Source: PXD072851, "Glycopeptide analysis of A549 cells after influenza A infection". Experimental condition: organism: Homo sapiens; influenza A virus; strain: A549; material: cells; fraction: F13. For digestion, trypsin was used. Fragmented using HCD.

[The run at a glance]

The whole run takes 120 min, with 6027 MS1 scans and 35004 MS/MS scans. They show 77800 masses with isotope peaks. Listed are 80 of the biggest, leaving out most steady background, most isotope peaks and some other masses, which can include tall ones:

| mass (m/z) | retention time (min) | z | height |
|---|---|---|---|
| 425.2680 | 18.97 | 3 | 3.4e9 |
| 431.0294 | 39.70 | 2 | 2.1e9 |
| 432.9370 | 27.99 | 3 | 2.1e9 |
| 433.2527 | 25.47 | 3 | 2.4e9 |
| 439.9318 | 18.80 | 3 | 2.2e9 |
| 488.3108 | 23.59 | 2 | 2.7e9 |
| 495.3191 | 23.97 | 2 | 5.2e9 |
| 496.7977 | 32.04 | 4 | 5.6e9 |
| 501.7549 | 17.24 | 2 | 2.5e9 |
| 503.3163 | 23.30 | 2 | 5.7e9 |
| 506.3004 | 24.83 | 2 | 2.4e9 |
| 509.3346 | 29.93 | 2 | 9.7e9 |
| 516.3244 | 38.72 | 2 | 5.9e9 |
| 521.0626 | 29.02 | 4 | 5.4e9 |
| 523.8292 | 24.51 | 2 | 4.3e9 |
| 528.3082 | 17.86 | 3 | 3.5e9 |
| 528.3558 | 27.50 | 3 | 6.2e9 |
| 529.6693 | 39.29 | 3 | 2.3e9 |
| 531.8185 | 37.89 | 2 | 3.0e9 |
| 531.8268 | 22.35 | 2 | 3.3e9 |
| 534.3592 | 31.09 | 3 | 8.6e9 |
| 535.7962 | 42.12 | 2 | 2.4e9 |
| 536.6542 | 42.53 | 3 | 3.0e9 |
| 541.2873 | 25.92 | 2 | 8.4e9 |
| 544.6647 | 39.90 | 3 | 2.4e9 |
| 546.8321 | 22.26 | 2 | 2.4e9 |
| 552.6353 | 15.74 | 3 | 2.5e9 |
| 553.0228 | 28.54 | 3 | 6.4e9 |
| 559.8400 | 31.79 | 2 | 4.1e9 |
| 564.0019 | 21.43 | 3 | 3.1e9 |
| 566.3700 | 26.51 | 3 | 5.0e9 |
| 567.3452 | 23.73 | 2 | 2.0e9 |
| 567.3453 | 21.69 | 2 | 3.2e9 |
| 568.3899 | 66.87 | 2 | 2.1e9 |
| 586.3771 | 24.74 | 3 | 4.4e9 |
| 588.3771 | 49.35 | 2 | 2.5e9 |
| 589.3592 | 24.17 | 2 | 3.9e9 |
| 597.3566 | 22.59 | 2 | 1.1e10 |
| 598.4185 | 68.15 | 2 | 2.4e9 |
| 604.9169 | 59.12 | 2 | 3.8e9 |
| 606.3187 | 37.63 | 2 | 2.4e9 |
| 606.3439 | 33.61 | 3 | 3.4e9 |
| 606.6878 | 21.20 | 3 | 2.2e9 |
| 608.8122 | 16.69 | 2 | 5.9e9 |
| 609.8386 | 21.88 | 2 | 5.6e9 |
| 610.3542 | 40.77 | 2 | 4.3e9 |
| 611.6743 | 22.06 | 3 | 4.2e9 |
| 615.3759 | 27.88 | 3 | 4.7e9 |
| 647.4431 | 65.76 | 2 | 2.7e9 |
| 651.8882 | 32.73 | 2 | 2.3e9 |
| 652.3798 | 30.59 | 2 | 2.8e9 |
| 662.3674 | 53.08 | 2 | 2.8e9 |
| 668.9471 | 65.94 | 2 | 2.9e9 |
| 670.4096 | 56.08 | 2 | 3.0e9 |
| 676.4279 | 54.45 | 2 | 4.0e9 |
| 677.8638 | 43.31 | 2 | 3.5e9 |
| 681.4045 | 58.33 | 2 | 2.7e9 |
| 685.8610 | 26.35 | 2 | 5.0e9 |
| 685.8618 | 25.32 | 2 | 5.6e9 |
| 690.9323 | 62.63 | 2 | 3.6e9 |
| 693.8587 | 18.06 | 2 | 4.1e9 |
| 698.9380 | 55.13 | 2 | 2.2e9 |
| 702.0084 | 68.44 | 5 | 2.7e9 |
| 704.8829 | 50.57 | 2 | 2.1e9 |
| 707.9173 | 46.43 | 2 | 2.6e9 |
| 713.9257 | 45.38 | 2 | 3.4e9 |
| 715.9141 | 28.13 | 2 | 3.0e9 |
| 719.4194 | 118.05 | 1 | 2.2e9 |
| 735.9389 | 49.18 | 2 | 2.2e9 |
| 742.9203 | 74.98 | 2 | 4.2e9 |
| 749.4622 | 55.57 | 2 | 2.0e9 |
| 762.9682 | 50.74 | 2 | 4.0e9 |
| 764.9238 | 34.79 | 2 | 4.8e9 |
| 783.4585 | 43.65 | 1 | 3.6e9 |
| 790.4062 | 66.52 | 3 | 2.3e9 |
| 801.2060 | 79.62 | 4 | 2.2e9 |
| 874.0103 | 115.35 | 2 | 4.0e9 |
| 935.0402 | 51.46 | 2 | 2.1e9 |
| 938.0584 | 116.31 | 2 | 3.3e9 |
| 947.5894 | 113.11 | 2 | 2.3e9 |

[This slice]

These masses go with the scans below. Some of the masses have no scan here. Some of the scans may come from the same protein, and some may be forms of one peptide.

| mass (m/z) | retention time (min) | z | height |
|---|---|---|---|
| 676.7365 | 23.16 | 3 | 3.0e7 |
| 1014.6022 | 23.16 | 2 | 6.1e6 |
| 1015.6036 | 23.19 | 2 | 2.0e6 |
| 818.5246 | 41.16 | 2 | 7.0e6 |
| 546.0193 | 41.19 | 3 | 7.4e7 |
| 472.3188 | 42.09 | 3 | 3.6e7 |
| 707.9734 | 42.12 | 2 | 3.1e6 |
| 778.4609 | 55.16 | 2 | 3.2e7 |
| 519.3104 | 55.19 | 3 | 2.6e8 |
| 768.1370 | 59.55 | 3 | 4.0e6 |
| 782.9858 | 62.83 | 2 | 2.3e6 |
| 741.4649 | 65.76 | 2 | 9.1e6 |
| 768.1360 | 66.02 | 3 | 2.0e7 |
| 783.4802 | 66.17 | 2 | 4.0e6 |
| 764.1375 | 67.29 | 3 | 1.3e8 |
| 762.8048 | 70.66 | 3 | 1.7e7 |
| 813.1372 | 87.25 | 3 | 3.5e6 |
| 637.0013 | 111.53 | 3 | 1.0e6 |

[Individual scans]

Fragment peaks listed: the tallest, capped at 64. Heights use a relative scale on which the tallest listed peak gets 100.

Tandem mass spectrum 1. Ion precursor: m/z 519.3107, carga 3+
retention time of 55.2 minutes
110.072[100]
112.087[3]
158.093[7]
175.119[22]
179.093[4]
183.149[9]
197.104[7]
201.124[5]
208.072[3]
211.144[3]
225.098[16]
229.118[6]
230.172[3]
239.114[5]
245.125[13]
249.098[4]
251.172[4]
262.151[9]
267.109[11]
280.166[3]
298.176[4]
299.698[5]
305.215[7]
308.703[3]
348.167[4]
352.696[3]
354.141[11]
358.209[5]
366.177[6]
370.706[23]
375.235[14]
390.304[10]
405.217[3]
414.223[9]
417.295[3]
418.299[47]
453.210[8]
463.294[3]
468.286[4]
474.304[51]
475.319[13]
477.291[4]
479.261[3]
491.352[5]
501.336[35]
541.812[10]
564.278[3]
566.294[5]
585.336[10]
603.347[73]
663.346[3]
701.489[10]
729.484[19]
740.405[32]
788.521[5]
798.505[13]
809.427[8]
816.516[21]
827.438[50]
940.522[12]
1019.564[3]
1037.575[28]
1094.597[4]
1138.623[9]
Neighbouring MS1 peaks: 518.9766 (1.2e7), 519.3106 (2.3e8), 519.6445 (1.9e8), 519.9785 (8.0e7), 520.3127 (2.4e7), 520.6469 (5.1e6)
ID: [TMTpro]-LTPLSHEVISR 99%
Source protein: Eukaryotic translation initiation factor 2 subunit 3B (EIF2S3B, Q2VIR3) (or a close relative)
Ions assigned:
110.072 → H immonium
603.347 → y5
474.304 → y4
827.438 → y7
418.299 → b1
501.336 → b2-H2O
740.405 → y6
1037.575 → y9
370.706 → y6++
175.119 → y1
816.516 → b5
729.484 → b4
225.098 → internal-SH
375.235 → y3
798.505 → b5-H2O
245.125 → y2-NH3
940.522 → y8
267.109 → internal-HE
354.141 → internal-SHE
585.336 → y5-H2O
390.304 → a1
541.812 → b7++
701.489 → a4
1138.623 → y10
262.151 → y2
414.223 → y7++
183.149 → internal-PL-CO
453.210 → internal-SHEV
809.427 → y7-H2O
197.104 → internal-SH-CO
305.215 → cleaved tag
158.093 → y1-NH3
366.177 → internal-HEV
229.118 → internal-EV
201.124 → internal-LS
491.352 → a2
358.209 → y3-NH3
788.521 → a5
239.114 → internal-HE-CO
298.176 → internal-PLS
468.286 → b6-H2O++
348.167 → internal-HEV-H2O
477.291 → b6++
249.098 → internal-HE-H2O
1019.564 → y9-H2O
211.144 → internal-PL
112.087 → R-NH3 immonium
280.166 → internal-PLS-H2O
663.346 → internal-PLSHEV
564.278 → internal-PLSHE
405.217 → y7-H2O++
479.261 → internal-HEVI

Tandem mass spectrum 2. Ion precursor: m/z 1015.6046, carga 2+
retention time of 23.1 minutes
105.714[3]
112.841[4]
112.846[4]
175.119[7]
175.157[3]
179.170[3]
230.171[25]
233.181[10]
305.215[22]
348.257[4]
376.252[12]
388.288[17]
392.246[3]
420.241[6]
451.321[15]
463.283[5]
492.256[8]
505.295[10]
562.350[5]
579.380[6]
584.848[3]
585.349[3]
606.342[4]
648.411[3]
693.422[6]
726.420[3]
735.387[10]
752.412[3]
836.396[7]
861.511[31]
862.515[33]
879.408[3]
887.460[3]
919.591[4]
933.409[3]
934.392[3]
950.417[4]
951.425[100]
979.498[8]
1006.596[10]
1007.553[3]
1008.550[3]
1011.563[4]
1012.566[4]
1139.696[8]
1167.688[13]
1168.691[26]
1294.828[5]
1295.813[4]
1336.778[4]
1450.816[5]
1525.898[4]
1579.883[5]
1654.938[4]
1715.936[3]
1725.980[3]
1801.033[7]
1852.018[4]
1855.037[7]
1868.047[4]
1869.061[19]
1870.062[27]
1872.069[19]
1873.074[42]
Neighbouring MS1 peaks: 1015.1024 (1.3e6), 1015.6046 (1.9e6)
ID: [TMTpro]-AETEK[TMTpro]PANQK[TMTpro] with an M+2 precursor 99%
Source protein: Probable RNA-binding protein 19 (RBM19, Q9Y4C8)
Ions assigned:
862.515 → y5 13C
861.511 → y5
1168.691 → b5 13C
305.215 → cleaved tag
451.321 → y1
1167.688 → b5
376.252 → b1
735.387 → b4
505.295 → b2
1139.696 → a5
579.380 → y2
693.422 → y3
562.350 → y2-NH3
606.342 → b3
348.257 → a1

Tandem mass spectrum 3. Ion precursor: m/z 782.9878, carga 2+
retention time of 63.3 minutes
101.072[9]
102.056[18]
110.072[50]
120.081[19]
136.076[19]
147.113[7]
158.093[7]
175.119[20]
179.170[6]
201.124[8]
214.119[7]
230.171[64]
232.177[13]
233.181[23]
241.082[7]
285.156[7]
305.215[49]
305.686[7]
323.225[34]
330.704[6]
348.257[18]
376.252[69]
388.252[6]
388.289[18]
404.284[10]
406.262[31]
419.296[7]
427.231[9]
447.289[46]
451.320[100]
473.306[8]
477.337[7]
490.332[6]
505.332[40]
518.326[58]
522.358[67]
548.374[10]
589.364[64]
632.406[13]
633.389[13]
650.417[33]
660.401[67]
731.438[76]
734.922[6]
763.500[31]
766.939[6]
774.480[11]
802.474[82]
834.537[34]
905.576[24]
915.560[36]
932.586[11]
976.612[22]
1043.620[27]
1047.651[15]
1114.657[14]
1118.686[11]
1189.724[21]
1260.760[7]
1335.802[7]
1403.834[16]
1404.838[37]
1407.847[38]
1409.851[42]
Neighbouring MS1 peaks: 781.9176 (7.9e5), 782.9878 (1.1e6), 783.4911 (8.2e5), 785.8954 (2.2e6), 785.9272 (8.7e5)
ID: [TMTpro]-AAAAAAALQAK[TMTpro] 99%
Source protein: Large ribosomal subunit protein uL4 (RPL4, P36578)
Ions assigned:
451.320 → y1
802.474 → b7
731.438 → b6
376.252 → b1
660.401 → b5
522.358 → y2
589.364 → b4
518.326 → b3
305.215 → cleaved tag
447.289 → b2
505.332 → y2-NH3
915.560 → b8
834.537 → y5
650.417 → y3
763.500 → y4
1043.620 → b9
905.576 → y6
976.612 → y7
1189.724 → y10
348.257 → a1
1047.651 → y8
1114.657 → b10
633.389 → y3-NH3
632.406 → y3-H2O
1118.686 → y9
774.480 → precursor-NH3++
101.072 → Q immonium
214.119 → internal-AAA
419.296 → a2
285.156 → internal-AAAA
490.332 → a3

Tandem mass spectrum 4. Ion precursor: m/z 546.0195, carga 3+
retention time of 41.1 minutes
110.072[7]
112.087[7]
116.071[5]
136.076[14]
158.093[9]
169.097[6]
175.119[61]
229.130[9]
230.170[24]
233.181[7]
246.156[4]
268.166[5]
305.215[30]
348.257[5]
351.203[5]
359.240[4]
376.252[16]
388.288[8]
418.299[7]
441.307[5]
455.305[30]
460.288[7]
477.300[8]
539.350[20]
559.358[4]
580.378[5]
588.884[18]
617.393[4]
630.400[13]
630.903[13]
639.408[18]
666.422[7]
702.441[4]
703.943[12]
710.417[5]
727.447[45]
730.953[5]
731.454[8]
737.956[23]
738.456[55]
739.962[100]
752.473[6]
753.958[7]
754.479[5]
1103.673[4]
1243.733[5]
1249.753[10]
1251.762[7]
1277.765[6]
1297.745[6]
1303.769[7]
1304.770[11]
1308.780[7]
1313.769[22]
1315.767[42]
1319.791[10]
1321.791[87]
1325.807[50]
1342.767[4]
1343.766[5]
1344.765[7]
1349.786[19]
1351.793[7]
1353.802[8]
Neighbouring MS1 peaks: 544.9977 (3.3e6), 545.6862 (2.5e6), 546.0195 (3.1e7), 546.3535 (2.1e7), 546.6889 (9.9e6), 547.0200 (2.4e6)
ID: [TMTpro]-ATK[TMTpro]PAVTLAR 99%
Source protein: Probable RNA-binding protein 19 (RBM19, Q9Y4C8)
Ions assigned:
175.119 → y1
727.447 → y7
455.305 → b3++
305.215 → cleaved tag
539.350 → b5++
588.884 → b6++
639.408 → b7++
376.252 → b1
630.903 → y9++
630.400 → y6
229.130 → y2-NH3
158.093 → y1-NH3
477.300 → b2
460.288 → y4
112.087 → R-NH3 immonium
348.257 → a1
710.417 → y7-NH3
268.166 → internal-PAV
580.378 → y8++
246.156 → y2
559.358 → y5
359.240 → y3

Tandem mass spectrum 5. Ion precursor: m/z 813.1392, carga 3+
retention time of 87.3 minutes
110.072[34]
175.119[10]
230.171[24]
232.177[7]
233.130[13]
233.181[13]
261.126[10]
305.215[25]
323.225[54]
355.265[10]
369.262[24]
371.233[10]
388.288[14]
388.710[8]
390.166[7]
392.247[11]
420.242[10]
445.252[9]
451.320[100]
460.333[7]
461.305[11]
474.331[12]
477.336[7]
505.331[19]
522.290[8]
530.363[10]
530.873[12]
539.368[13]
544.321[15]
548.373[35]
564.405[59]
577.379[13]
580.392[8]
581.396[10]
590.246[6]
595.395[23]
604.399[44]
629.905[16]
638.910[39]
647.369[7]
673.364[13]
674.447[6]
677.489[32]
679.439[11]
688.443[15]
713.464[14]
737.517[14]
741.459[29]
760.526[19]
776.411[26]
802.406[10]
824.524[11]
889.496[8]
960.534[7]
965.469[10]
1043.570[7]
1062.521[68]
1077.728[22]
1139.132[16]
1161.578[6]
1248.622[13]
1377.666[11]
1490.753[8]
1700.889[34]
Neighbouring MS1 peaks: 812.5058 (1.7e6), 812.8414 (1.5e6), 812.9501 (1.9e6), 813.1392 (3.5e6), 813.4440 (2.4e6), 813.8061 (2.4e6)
ID: [TMTpro]-K[TMTpro]PLLESVPYEEALANR 99%
Source protein: Protein phosphatase 1 regulatory subunit 21 (PPP1R21, Q6ZMI0)
Ions assigned:
1062.521 → y9
638.910 → b6++
1700.889 → y15
305.215 → cleaved tag
369.262 → b1++
595.395 → b5++
629.905 → b6-H2O++
544.321 → y5
688.443 → b7++
737.517 → b1
1248.622 → y11
673.364 → y6
530.873 → b4++
474.331 → b3++
679.439 → b7-H2O++
1377.666 → y12
802.406 → y7
965.469 → y8
175.119 → y1
1490.753 → y13
390.166 → internal-PYE
590.246 → internal-PYEEA
Probably co-isolated: [TMTpro]-DVQEIATVVVPK[TMTpro]PK[TMTpro]/3 at m/z 812.51, with y1 451.320, y2 548.373, b3 647.369, b4 776.411, b5 889.496, b6 960.534, y4 1077.728

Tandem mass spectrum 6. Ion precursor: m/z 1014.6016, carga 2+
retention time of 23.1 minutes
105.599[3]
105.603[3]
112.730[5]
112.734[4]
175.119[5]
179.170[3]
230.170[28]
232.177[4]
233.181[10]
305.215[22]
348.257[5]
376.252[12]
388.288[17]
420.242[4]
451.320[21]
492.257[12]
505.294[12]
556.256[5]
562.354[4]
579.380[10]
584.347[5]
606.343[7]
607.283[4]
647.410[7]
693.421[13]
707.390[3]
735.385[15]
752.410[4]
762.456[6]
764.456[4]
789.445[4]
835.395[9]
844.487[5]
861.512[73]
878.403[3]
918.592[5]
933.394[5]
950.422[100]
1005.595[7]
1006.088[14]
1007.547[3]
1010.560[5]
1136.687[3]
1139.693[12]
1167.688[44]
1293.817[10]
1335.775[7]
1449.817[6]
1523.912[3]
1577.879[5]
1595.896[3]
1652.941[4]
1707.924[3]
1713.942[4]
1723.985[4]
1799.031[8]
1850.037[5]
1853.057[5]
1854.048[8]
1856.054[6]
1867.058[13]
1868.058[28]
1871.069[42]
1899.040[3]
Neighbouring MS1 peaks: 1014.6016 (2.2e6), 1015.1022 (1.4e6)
ID: [TMTpro]-AETEK[TMTpro]PANQK[TMTpro] 99%
Source protein: Probable RNA-binding protein 19 (RBM19, Q9Y4C8)
Ions assigned:
861.512 → y5
1167.688 → b5
305.215 → cleaved tag
451.320 → y1
735.385 → b4
1006.088 → precursor-NH3++
693.421 → y3
1139.693 → a5
376.252 → b1
505.294 → b2
579.380 → y2
1293.817 → y6
1005.595 → precursor-H2O++
647.410 → y6++
1335.775 → b7
606.343 → b3
1449.817 → b8
762.456 → y8++
348.257 → a1
844.487 → y5-NH3
584.347 → b5++
1577.879 → b9
1652.941 → y9
789.445 → b9++
562.354 → y2-NH3
764.456 → y4
1523.912 → y8
707.390 → a4

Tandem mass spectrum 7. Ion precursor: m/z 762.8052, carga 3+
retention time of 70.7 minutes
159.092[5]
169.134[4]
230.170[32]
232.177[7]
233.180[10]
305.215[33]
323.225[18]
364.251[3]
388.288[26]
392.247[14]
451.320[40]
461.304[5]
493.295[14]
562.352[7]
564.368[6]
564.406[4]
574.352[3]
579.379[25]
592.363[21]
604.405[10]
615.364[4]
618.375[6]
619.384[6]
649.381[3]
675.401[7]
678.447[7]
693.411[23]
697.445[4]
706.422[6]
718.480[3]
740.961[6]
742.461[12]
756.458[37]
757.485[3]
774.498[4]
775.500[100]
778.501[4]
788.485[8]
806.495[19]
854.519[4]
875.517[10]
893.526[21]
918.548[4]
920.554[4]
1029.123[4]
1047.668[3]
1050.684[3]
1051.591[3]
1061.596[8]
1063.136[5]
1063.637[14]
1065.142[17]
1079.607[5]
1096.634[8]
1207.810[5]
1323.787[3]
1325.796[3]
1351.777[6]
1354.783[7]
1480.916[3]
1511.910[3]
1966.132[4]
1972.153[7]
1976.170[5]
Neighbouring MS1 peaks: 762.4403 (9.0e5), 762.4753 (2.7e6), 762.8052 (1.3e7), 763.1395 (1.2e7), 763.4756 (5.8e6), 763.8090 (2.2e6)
ID: [TMTpro]-STVTLSWK[TMTpro]PVQK[TMTpro] 99%
Source protein: Apoptosis inhibitor 5 (API5, Q9BZZ5)
Ions assigned:
775.500 → y4
451.320 → y1
756.458 → b8++
305.215 → cleaved tag
579.379 → y2
693.411 → b4
893.526 → b6
592.363 → b3
806.495 → b5
493.295 → b2
392.247 → b1
604.405 → y5++
875.517 → b6-H2O
788.485 → b5-H2O
1061.596 → b7-H2O
675.401 → b4-H2O
678.447 → y3
562.352 → y2-NH3
706.422 → internal-SWK[TMTpro]
740.961 → y7++
564.368 → a3
159.092 → W immonium
1207.810 → y5
1079.607 → b7
697.445 → y6++
918.548 → b11++
778.501 → a5
854.519 → b10++
574.352 → b3-H2O
1480.916 → y7
757.485 → y4-H2O
1511.910 → b8
364.251 → a1

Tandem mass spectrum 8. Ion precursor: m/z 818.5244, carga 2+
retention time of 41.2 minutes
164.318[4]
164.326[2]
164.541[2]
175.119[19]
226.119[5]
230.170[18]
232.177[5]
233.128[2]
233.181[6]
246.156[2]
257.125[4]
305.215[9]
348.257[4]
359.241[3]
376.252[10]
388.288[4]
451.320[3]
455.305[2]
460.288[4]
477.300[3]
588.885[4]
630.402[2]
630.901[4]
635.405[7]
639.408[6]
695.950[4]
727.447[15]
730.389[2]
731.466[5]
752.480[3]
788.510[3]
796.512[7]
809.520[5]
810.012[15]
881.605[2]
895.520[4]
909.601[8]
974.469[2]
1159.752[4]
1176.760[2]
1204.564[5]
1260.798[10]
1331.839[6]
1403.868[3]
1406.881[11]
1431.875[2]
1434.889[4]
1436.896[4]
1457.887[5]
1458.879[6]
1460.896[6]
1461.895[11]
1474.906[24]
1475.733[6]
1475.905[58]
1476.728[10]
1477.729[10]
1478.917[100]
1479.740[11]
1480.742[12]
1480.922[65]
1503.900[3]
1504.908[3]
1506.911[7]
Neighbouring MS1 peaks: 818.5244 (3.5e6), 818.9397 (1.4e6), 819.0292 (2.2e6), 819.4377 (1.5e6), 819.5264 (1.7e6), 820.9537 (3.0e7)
The same neutral mass as scan 4, in a different charge state and at about the same time. Shared peaks include that scan's b6++, b7++, y1, y2, y3, y4, y7 and y9++.
ID: [TMTpro]-ATK[TMTpro]PAVTLAR 99%
Source protein: Probable RNA-binding protein 19 (RBM19, Q9Y4C8)
Ions assigned:
175.119 → y1
727.447 → y7
810.012 → precursor-NH3++
376.252 → b1
1260.798 → y9
305.215 → cleaved tag
909.601 → b3
639.408 → b7++
809.520 → precursor-H2O++
731.466 → b9++
588.885 → b6++
1159.752 → y8
630.901 → y9++
460.288 → y4
695.950 → b8++
348.257 → a1
477.300 → b2
359.241 → y3
1176.760 → b6
246.156 → y2
881.605 → a3

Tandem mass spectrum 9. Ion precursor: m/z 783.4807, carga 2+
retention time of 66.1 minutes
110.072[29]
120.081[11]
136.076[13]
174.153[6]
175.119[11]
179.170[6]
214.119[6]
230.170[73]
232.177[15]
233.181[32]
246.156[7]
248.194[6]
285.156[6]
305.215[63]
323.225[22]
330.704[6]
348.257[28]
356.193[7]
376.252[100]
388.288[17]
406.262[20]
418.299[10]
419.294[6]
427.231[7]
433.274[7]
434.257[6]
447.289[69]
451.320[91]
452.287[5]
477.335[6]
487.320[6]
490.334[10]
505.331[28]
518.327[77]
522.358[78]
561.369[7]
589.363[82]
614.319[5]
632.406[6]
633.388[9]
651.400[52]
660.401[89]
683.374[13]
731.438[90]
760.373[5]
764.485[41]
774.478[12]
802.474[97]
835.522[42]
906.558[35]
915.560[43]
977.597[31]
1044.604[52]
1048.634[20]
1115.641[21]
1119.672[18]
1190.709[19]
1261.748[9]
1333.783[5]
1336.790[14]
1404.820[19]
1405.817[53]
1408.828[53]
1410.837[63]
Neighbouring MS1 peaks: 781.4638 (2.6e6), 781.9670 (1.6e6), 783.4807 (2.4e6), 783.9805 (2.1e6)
Compared with scan 3, the neutral mass is about 0.99 Da heavier. Shared peaks include scan 3's b3, b4, b5, b6, b7, b8, y1 and y2. Shifted by that mass: that scan's b9 to 1044.604, b10 to 1115.641, y3 to 651.400, y4 to 764.485, y5 to 835.522.
ID: [TMTpro]-AAAAAAALQ[Deamidated]AK[TMTpro] 99%
Source protein: Large ribosomal subunit protein uL4 (RPL4, P36578)
Ions assigned:
376.252 → b1
802.474 → b7
451.320 → y1
731.438 → b6
660.401 → b5
589.363 → b4
522.358 → y2
518.327 → b3
447.289 → b2
305.215 → cleaved tag
651.400 → y3
1044.604 → b9
915.560 → b8
835.522 → y5
764.485 → y4
906.558 → y6
977.597 → y7
505.331 → y2-NH3
348.257 → a1
1115.641 → b10
1048.634 → y8
1190.709 → y10
1119.672 → y9
774.478 → precursor-H2O++
490.334 → a3
633.388 → y3-H2O
561.369 → a4
632.406 → a5
285.156 → internal-AAAA
419.294 → a2
214.119 → internal-AAA

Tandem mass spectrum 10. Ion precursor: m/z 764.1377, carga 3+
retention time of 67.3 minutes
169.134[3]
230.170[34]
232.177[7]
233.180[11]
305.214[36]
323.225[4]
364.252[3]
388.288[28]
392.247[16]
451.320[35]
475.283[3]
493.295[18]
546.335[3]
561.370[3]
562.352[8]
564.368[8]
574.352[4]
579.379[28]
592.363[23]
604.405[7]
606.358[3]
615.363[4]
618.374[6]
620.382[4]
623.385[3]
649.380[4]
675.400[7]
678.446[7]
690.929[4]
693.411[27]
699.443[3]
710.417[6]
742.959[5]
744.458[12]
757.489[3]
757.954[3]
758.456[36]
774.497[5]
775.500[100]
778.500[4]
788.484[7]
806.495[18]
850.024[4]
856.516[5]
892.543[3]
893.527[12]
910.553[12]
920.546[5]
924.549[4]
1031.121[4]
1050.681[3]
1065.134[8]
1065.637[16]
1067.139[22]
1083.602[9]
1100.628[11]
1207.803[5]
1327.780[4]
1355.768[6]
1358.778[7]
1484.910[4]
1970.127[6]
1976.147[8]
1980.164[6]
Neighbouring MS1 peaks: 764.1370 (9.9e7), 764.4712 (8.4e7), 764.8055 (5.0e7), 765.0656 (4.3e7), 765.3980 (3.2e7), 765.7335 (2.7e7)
Relative to scan 7, this peptide measures about 4.00 Da heavier. The peaks in common include that scan's b5, b6, y1, y2, y3, y4, y5 and y5++. Shifted by that mass, divided by the ion's charge: that scan's b7 to 1083.602, b8++ to 758.456, b10++ to 856.516, b11++ to 920.546, y6++ to 699.443.
ID: [TMTpro]-STVTLSW[Trp->Kynurenin]K[TMTpro]PVQK[TMTpro] 90%
Source protein: Apoptosis inhibitor 5 (API5, Q9BZZ5)
Ions assigned:
775.500 → y4
758.456 → b8++
305.214 → cleaved tag
451.320 → y1
579.379 → y2
693.411 → b4
592.363 → b3
806.495 → b5
493.295 → b2
392.247 → b1
893.527 → b6
1083.602 → b7
562.352 → y2-NH3
564.368 → a3
788.484 → b5-H2O
678.446 → y3
604.405 → y5++
675.400 → b4-H2O
710.417 → internal-SW[Trp->Kynurenin]K[TMTpro]
742.959 → y7++
1207.803 → y5
920.546 → b11++
856.516 → b10++
574.352 → b3-H2O
778.500 → a5
850.024 → y9++
690.929 → y6-NH3++
1484.910 → y7
364.252 → a1
757.489 → y4-H2O
475.283 → b2-H2O
623.385 → internal-W[Trp->Kynurenin]K[TMTpro]
699.443 → y6++
561.370 → y2-H2O

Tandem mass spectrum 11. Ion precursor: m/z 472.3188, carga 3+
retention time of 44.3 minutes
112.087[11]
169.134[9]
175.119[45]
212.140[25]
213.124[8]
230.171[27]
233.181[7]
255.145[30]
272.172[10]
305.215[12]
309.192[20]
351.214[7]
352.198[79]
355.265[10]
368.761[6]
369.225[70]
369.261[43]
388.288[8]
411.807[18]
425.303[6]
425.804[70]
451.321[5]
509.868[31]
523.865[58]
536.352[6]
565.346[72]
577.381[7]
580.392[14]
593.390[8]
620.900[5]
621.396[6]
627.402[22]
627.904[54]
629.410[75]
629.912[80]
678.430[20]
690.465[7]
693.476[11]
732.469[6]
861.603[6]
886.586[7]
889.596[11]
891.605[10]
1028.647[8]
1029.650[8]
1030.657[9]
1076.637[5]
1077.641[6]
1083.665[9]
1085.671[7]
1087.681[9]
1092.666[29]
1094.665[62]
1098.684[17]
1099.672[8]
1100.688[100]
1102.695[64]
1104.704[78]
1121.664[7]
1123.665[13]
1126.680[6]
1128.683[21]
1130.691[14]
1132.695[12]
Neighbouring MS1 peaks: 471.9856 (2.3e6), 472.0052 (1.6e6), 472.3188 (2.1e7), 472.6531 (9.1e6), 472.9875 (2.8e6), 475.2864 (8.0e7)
ID: [TMTpro]-K[TMTpro]IPVPPR 99%
Source protein: Eukaryotic translation initiation factor 2 subunit 3B (EIF2S3B, Q2VIR3) (or a close relative)
Ions assigned:
352.198 → y3-NH3
565.346 → y5
425.804 → b2++
369.225 → y3
523.865 → b4++
175.119 → y1
369.261 → b1++
255.145 → y2-NH3
678.430 → y6
305.215 → cleaved tag
112.087 → R-NH3 immonium
272.172 → y2
351.214 → y3-H2O

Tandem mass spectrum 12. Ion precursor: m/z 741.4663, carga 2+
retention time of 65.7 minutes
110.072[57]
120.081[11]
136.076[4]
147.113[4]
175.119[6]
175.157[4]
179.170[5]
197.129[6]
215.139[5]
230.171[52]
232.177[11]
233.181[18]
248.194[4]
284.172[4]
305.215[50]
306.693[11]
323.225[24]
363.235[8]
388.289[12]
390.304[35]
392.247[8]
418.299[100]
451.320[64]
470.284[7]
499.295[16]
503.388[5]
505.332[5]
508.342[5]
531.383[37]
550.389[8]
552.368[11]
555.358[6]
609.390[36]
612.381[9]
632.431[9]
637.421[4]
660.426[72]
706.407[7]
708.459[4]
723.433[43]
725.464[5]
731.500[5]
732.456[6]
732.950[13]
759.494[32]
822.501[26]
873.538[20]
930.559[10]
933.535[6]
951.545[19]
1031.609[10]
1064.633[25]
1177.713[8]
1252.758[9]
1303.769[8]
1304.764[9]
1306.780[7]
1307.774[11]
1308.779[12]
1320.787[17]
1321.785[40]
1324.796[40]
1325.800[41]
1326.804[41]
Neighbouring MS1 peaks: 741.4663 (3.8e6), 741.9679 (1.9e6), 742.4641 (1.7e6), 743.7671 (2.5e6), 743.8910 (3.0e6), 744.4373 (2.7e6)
ID: [TMTpro]-LLEVNGTK[TMTpro] 99%
Source protein: Phosphatidylinositol-3,5-bisphosphate 3-phosphatase MTMR6 (MTMR6, Q9Y217)
Ions assigned:
418.299 → b1
660.426 → b3
451.320 → y1
305.215 → cleaved tag
723.433 → y4
531.383 → b2
609.390 → y3
390.304 → a1
759.494 → b4
822.501 → y5
1064.633 → y7
873.538 → b5
951.545 → y6
732.950 → precursor-NH3++
552.368 → y2
1031.609 → b7
930.559 → b6
632.431 → a3
706.407 → y4-NH3
933.535 → y6-H2O
732.456 → precursor-H2O++
503.388 → a2
731.500 → a4

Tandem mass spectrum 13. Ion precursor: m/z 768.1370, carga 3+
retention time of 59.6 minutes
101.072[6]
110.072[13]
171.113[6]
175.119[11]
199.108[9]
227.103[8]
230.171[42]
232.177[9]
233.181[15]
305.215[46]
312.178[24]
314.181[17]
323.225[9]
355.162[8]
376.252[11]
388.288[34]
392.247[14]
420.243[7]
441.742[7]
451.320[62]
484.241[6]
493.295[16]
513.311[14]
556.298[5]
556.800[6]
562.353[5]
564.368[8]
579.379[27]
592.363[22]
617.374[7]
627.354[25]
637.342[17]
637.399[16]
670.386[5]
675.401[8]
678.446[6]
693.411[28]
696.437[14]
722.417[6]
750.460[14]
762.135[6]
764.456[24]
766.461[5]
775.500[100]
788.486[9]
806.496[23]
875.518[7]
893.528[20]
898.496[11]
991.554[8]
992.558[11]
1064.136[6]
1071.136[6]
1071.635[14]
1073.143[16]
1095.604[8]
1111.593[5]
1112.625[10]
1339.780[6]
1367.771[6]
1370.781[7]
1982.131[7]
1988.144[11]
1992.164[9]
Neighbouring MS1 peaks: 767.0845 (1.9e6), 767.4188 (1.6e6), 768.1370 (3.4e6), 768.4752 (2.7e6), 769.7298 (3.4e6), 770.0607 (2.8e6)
Against scan 7, this peptide measures about 16.00 Da heavier. Recurring here: that scan's b3, b4, b5, b6, y1, y2, y3 and y4. Moved by the same mass, divided by the ion's charge: scan 7's b7 to 1095.604, b8++ to 764.456.
ID: [TMTpro]-STVTLSW[Oxidation]K[TMTpro]PVQK[TMTpro] 90%
Source protein: Apoptosis inhibitor 5 (API5, Q9BZZ5)
Ions assigned:
775.500 → y4
451.320 → y1
305.215 → cleaved tag
693.411 → b4
579.379 → y2
764.456 → b8++
806.496 → b5
592.363 → b3
893.528 → b6
493.295 → b2
392.247 → b1
788.486 → b5-H2O
1095.604 → b7
675.401 → b4-H2O
564.368 → a3
875.518 → b6-H2O
678.446 → y3
722.417 → internal-SW[Oxidation]K[TMTpro]
101.072 → Q immonium
762.135 → precursor-H2O+++
562.353 → y2-NH3

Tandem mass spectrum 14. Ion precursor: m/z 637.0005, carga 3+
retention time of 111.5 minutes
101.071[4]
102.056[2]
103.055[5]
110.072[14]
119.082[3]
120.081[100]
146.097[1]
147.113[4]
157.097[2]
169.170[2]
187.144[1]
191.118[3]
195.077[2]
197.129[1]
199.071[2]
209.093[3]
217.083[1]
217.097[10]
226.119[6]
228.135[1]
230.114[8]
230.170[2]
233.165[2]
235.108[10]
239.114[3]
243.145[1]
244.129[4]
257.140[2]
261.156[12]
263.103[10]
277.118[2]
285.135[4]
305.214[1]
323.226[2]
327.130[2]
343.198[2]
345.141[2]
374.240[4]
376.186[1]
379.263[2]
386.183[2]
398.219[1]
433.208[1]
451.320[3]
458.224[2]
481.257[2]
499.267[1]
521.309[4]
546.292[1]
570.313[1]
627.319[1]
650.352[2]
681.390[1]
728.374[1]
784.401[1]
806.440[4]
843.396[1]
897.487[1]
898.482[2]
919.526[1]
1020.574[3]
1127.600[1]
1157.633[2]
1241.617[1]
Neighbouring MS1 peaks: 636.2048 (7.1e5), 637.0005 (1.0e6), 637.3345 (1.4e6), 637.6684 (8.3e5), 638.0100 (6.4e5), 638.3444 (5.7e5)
ID: no peptide assigned

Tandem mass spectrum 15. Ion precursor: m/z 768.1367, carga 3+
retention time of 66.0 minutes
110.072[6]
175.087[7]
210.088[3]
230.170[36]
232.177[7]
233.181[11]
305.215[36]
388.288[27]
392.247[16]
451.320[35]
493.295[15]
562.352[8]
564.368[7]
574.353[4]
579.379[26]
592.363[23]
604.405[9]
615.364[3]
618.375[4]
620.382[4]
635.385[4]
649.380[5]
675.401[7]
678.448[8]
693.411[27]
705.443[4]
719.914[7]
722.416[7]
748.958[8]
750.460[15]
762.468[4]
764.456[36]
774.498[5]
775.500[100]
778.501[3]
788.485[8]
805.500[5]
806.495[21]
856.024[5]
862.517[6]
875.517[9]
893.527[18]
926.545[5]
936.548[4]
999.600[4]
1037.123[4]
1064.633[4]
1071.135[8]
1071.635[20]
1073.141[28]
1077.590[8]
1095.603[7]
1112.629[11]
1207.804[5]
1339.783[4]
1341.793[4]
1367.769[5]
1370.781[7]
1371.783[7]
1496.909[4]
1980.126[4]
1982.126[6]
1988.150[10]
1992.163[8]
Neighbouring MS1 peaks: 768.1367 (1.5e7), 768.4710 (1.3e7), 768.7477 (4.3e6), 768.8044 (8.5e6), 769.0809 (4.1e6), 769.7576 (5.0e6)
The same precursor as scan 13, but 6 min later. Shared peaks include that scan's b5, b6, b7, b8++, y1, y2, y3 and y4.
ID: [TMTpro]-STVTLSW[Oxidation]K[TMTpro]PVQK[TMTpro] 90%
Source protein: Apoptosis inhibitor 5 (API5, Q9BZZ5)
Ions assigned:
775.500 → y4
764.456 → b8++
305.215 → cleaved tag
451.320 → y1
693.411 → b4
579.379 → y2
592.363 → b3
806.495 → b5
893.527 → b6
392.247 → b1
493.295 → b2
604.405 → y5++
875.517 → b6-H2O
788.485 → b5-H2O
748.958 → y7++
678.448 → y3
1077.590 → b7-H2O
562.352 → y2-NH3
564.368 → a3
675.401 → b4-H2O
1095.603 → b7
722.416 → internal-SW[Oxidation]K[TMTpro]
862.517 → b10++
1207.804 → y5
856.024 → y9++
926.545 → b11++
805.500 → y8++
1496.909 → y7
705.443 → y6++
762.468 → precursor-NH3+++
574.353 → b3-H2O
635.385 → internal-W[Oxidation]K[TMTpro]
778.501 → a5

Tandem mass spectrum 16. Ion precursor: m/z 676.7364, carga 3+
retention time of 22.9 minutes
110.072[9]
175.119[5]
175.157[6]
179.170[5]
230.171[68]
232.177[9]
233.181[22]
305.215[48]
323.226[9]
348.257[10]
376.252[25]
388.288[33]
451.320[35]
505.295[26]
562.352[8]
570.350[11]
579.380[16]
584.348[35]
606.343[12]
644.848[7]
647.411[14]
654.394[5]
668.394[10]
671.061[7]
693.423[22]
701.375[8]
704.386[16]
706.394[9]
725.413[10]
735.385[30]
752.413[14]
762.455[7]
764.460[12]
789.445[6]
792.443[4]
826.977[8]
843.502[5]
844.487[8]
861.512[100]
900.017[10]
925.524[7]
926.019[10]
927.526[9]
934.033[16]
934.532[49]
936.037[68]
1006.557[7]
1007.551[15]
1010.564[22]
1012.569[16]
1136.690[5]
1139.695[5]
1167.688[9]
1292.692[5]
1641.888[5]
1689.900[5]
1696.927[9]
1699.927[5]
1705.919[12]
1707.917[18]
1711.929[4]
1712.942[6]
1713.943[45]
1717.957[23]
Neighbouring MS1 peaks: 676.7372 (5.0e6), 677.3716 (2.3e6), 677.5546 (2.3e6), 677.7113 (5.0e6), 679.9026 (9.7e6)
The same neutral mass as scan 6, in a different charge state and at about the same time. The peaks in common include that scan's b9++, y1, y2, y3, y4, y5, y6++ and y8++.
ID: [TMTpro]-AETEK[TMTpro]PANQK[TMTpro] 99%
Source protein: Probable RNA-binding protein 19 (RBM19, Q9Y4C8)
Ions assigned:
861.512 → y5
305.215 → cleaved tag
584.348 → b5++
451.320 → y1
735.385 → b4
505.295 → b2
376.252 → b1
693.423 → y3
579.380 → y2
647.411 → y6++
764.460 → y4
606.343 → b3
668.394 → b7++
348.257 → a1
725.413 → b8++
1167.688 → b5
844.487 → y5-NH3
562.352 → y2-NH3
826.977 → y9++
762.455 → y8++
671.061 → precursor-NH3+++
789.445 → b9++
1139.695 → a5
792.443 → internal-ETEK[TMTpro]

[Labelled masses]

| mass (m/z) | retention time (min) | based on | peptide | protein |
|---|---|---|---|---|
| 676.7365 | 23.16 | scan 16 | [TMTpro]-AETEK[TMTpro]PANQK[TMTpro] | RBM19 |
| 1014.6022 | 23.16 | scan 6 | [TMTpro]-AETEK[TMTpro]PANQK[TMTpro] | RBM19 |
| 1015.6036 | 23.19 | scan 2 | [TMTpro]-AETEK[TMTpro]PANQK[TMTpro] with an M+2 precursor | RBM19 |
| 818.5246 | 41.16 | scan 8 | [TMTpro]-ATK[TMTpro]PAVTLAR | RBM19 |
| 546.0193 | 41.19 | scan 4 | [TMTpro]-ATK[TMTpro]PAVTLAR | RBM19 |
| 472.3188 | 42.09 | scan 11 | [TMTpro]-K[TMTpro]IPVPPR | EIF2S3B (or a close relative) |
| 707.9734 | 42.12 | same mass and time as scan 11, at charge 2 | [TMTpro]-K[TMTpro]IPVPPR | EIF2S3B (or a close relative) |
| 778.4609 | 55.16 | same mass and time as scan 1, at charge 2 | [TMTpro]-LTPLSHEVISR | EIF2S3B (or a close relative) |
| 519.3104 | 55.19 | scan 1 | [TMTpro]-LTPLSHEVISR | EIF2S3B (or a close relative) |
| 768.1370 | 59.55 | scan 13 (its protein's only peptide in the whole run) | [TMTpro]-STVTLSW[Oxidation]K[TMTpro]PVQK[TMTpro] | API5 (rests on one peptide) |
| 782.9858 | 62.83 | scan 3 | [TMTpro]-AAAAAAALQAK[TMTpro] | RPL4 |
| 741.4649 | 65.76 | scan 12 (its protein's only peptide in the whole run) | [TMTpro]-LLEVNGTK[TMTpro] | MTMR6 (rests on one peptide) |
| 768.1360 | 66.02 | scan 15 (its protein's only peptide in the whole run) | [TMTpro]-STVTLSW[Oxidation]K[TMTpro]PVQK[TMTpro] | API5 (rests on one peptide) |
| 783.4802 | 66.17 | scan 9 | [TMTpro]-AAAAAAALQ[Deamidated]AK[TMTpro] | RPL4 |
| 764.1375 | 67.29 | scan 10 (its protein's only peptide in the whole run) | [TMTpro]-STVTLSW[Trp->Kynurenin]K[TMTpro]PVQK[TMTpro] | API5 (rests on one peptide) |
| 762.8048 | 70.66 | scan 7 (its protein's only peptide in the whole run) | [TMTpro]-STVTLSWK[TMTpro]PVQK[TMTpro] | API5 (rests on one peptide) |
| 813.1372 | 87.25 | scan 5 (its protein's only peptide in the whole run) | [TMTpro]-K[TMTpro]PLLESVPYEEALANR | PPP1R21 (rests on one peptide) |
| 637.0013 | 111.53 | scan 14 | not assigned | - |

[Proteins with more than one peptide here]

- Scans 1 and 11: 2 peptides of Eukaryotic translation initiation factor 2 subunit 3B (EIF2S3B, Q2VIR3). These scans cover residues 28-38 and 242-248 of its 472 residues. Each could also come from a close relative.
- Scans 2, 4, 6, 8 and 16: 2 peptides of Probable RNA-binding protein 19 (RBM19, Q9Y4C8). These scans cover residues 279-288 and 812-821 of its 960 residues.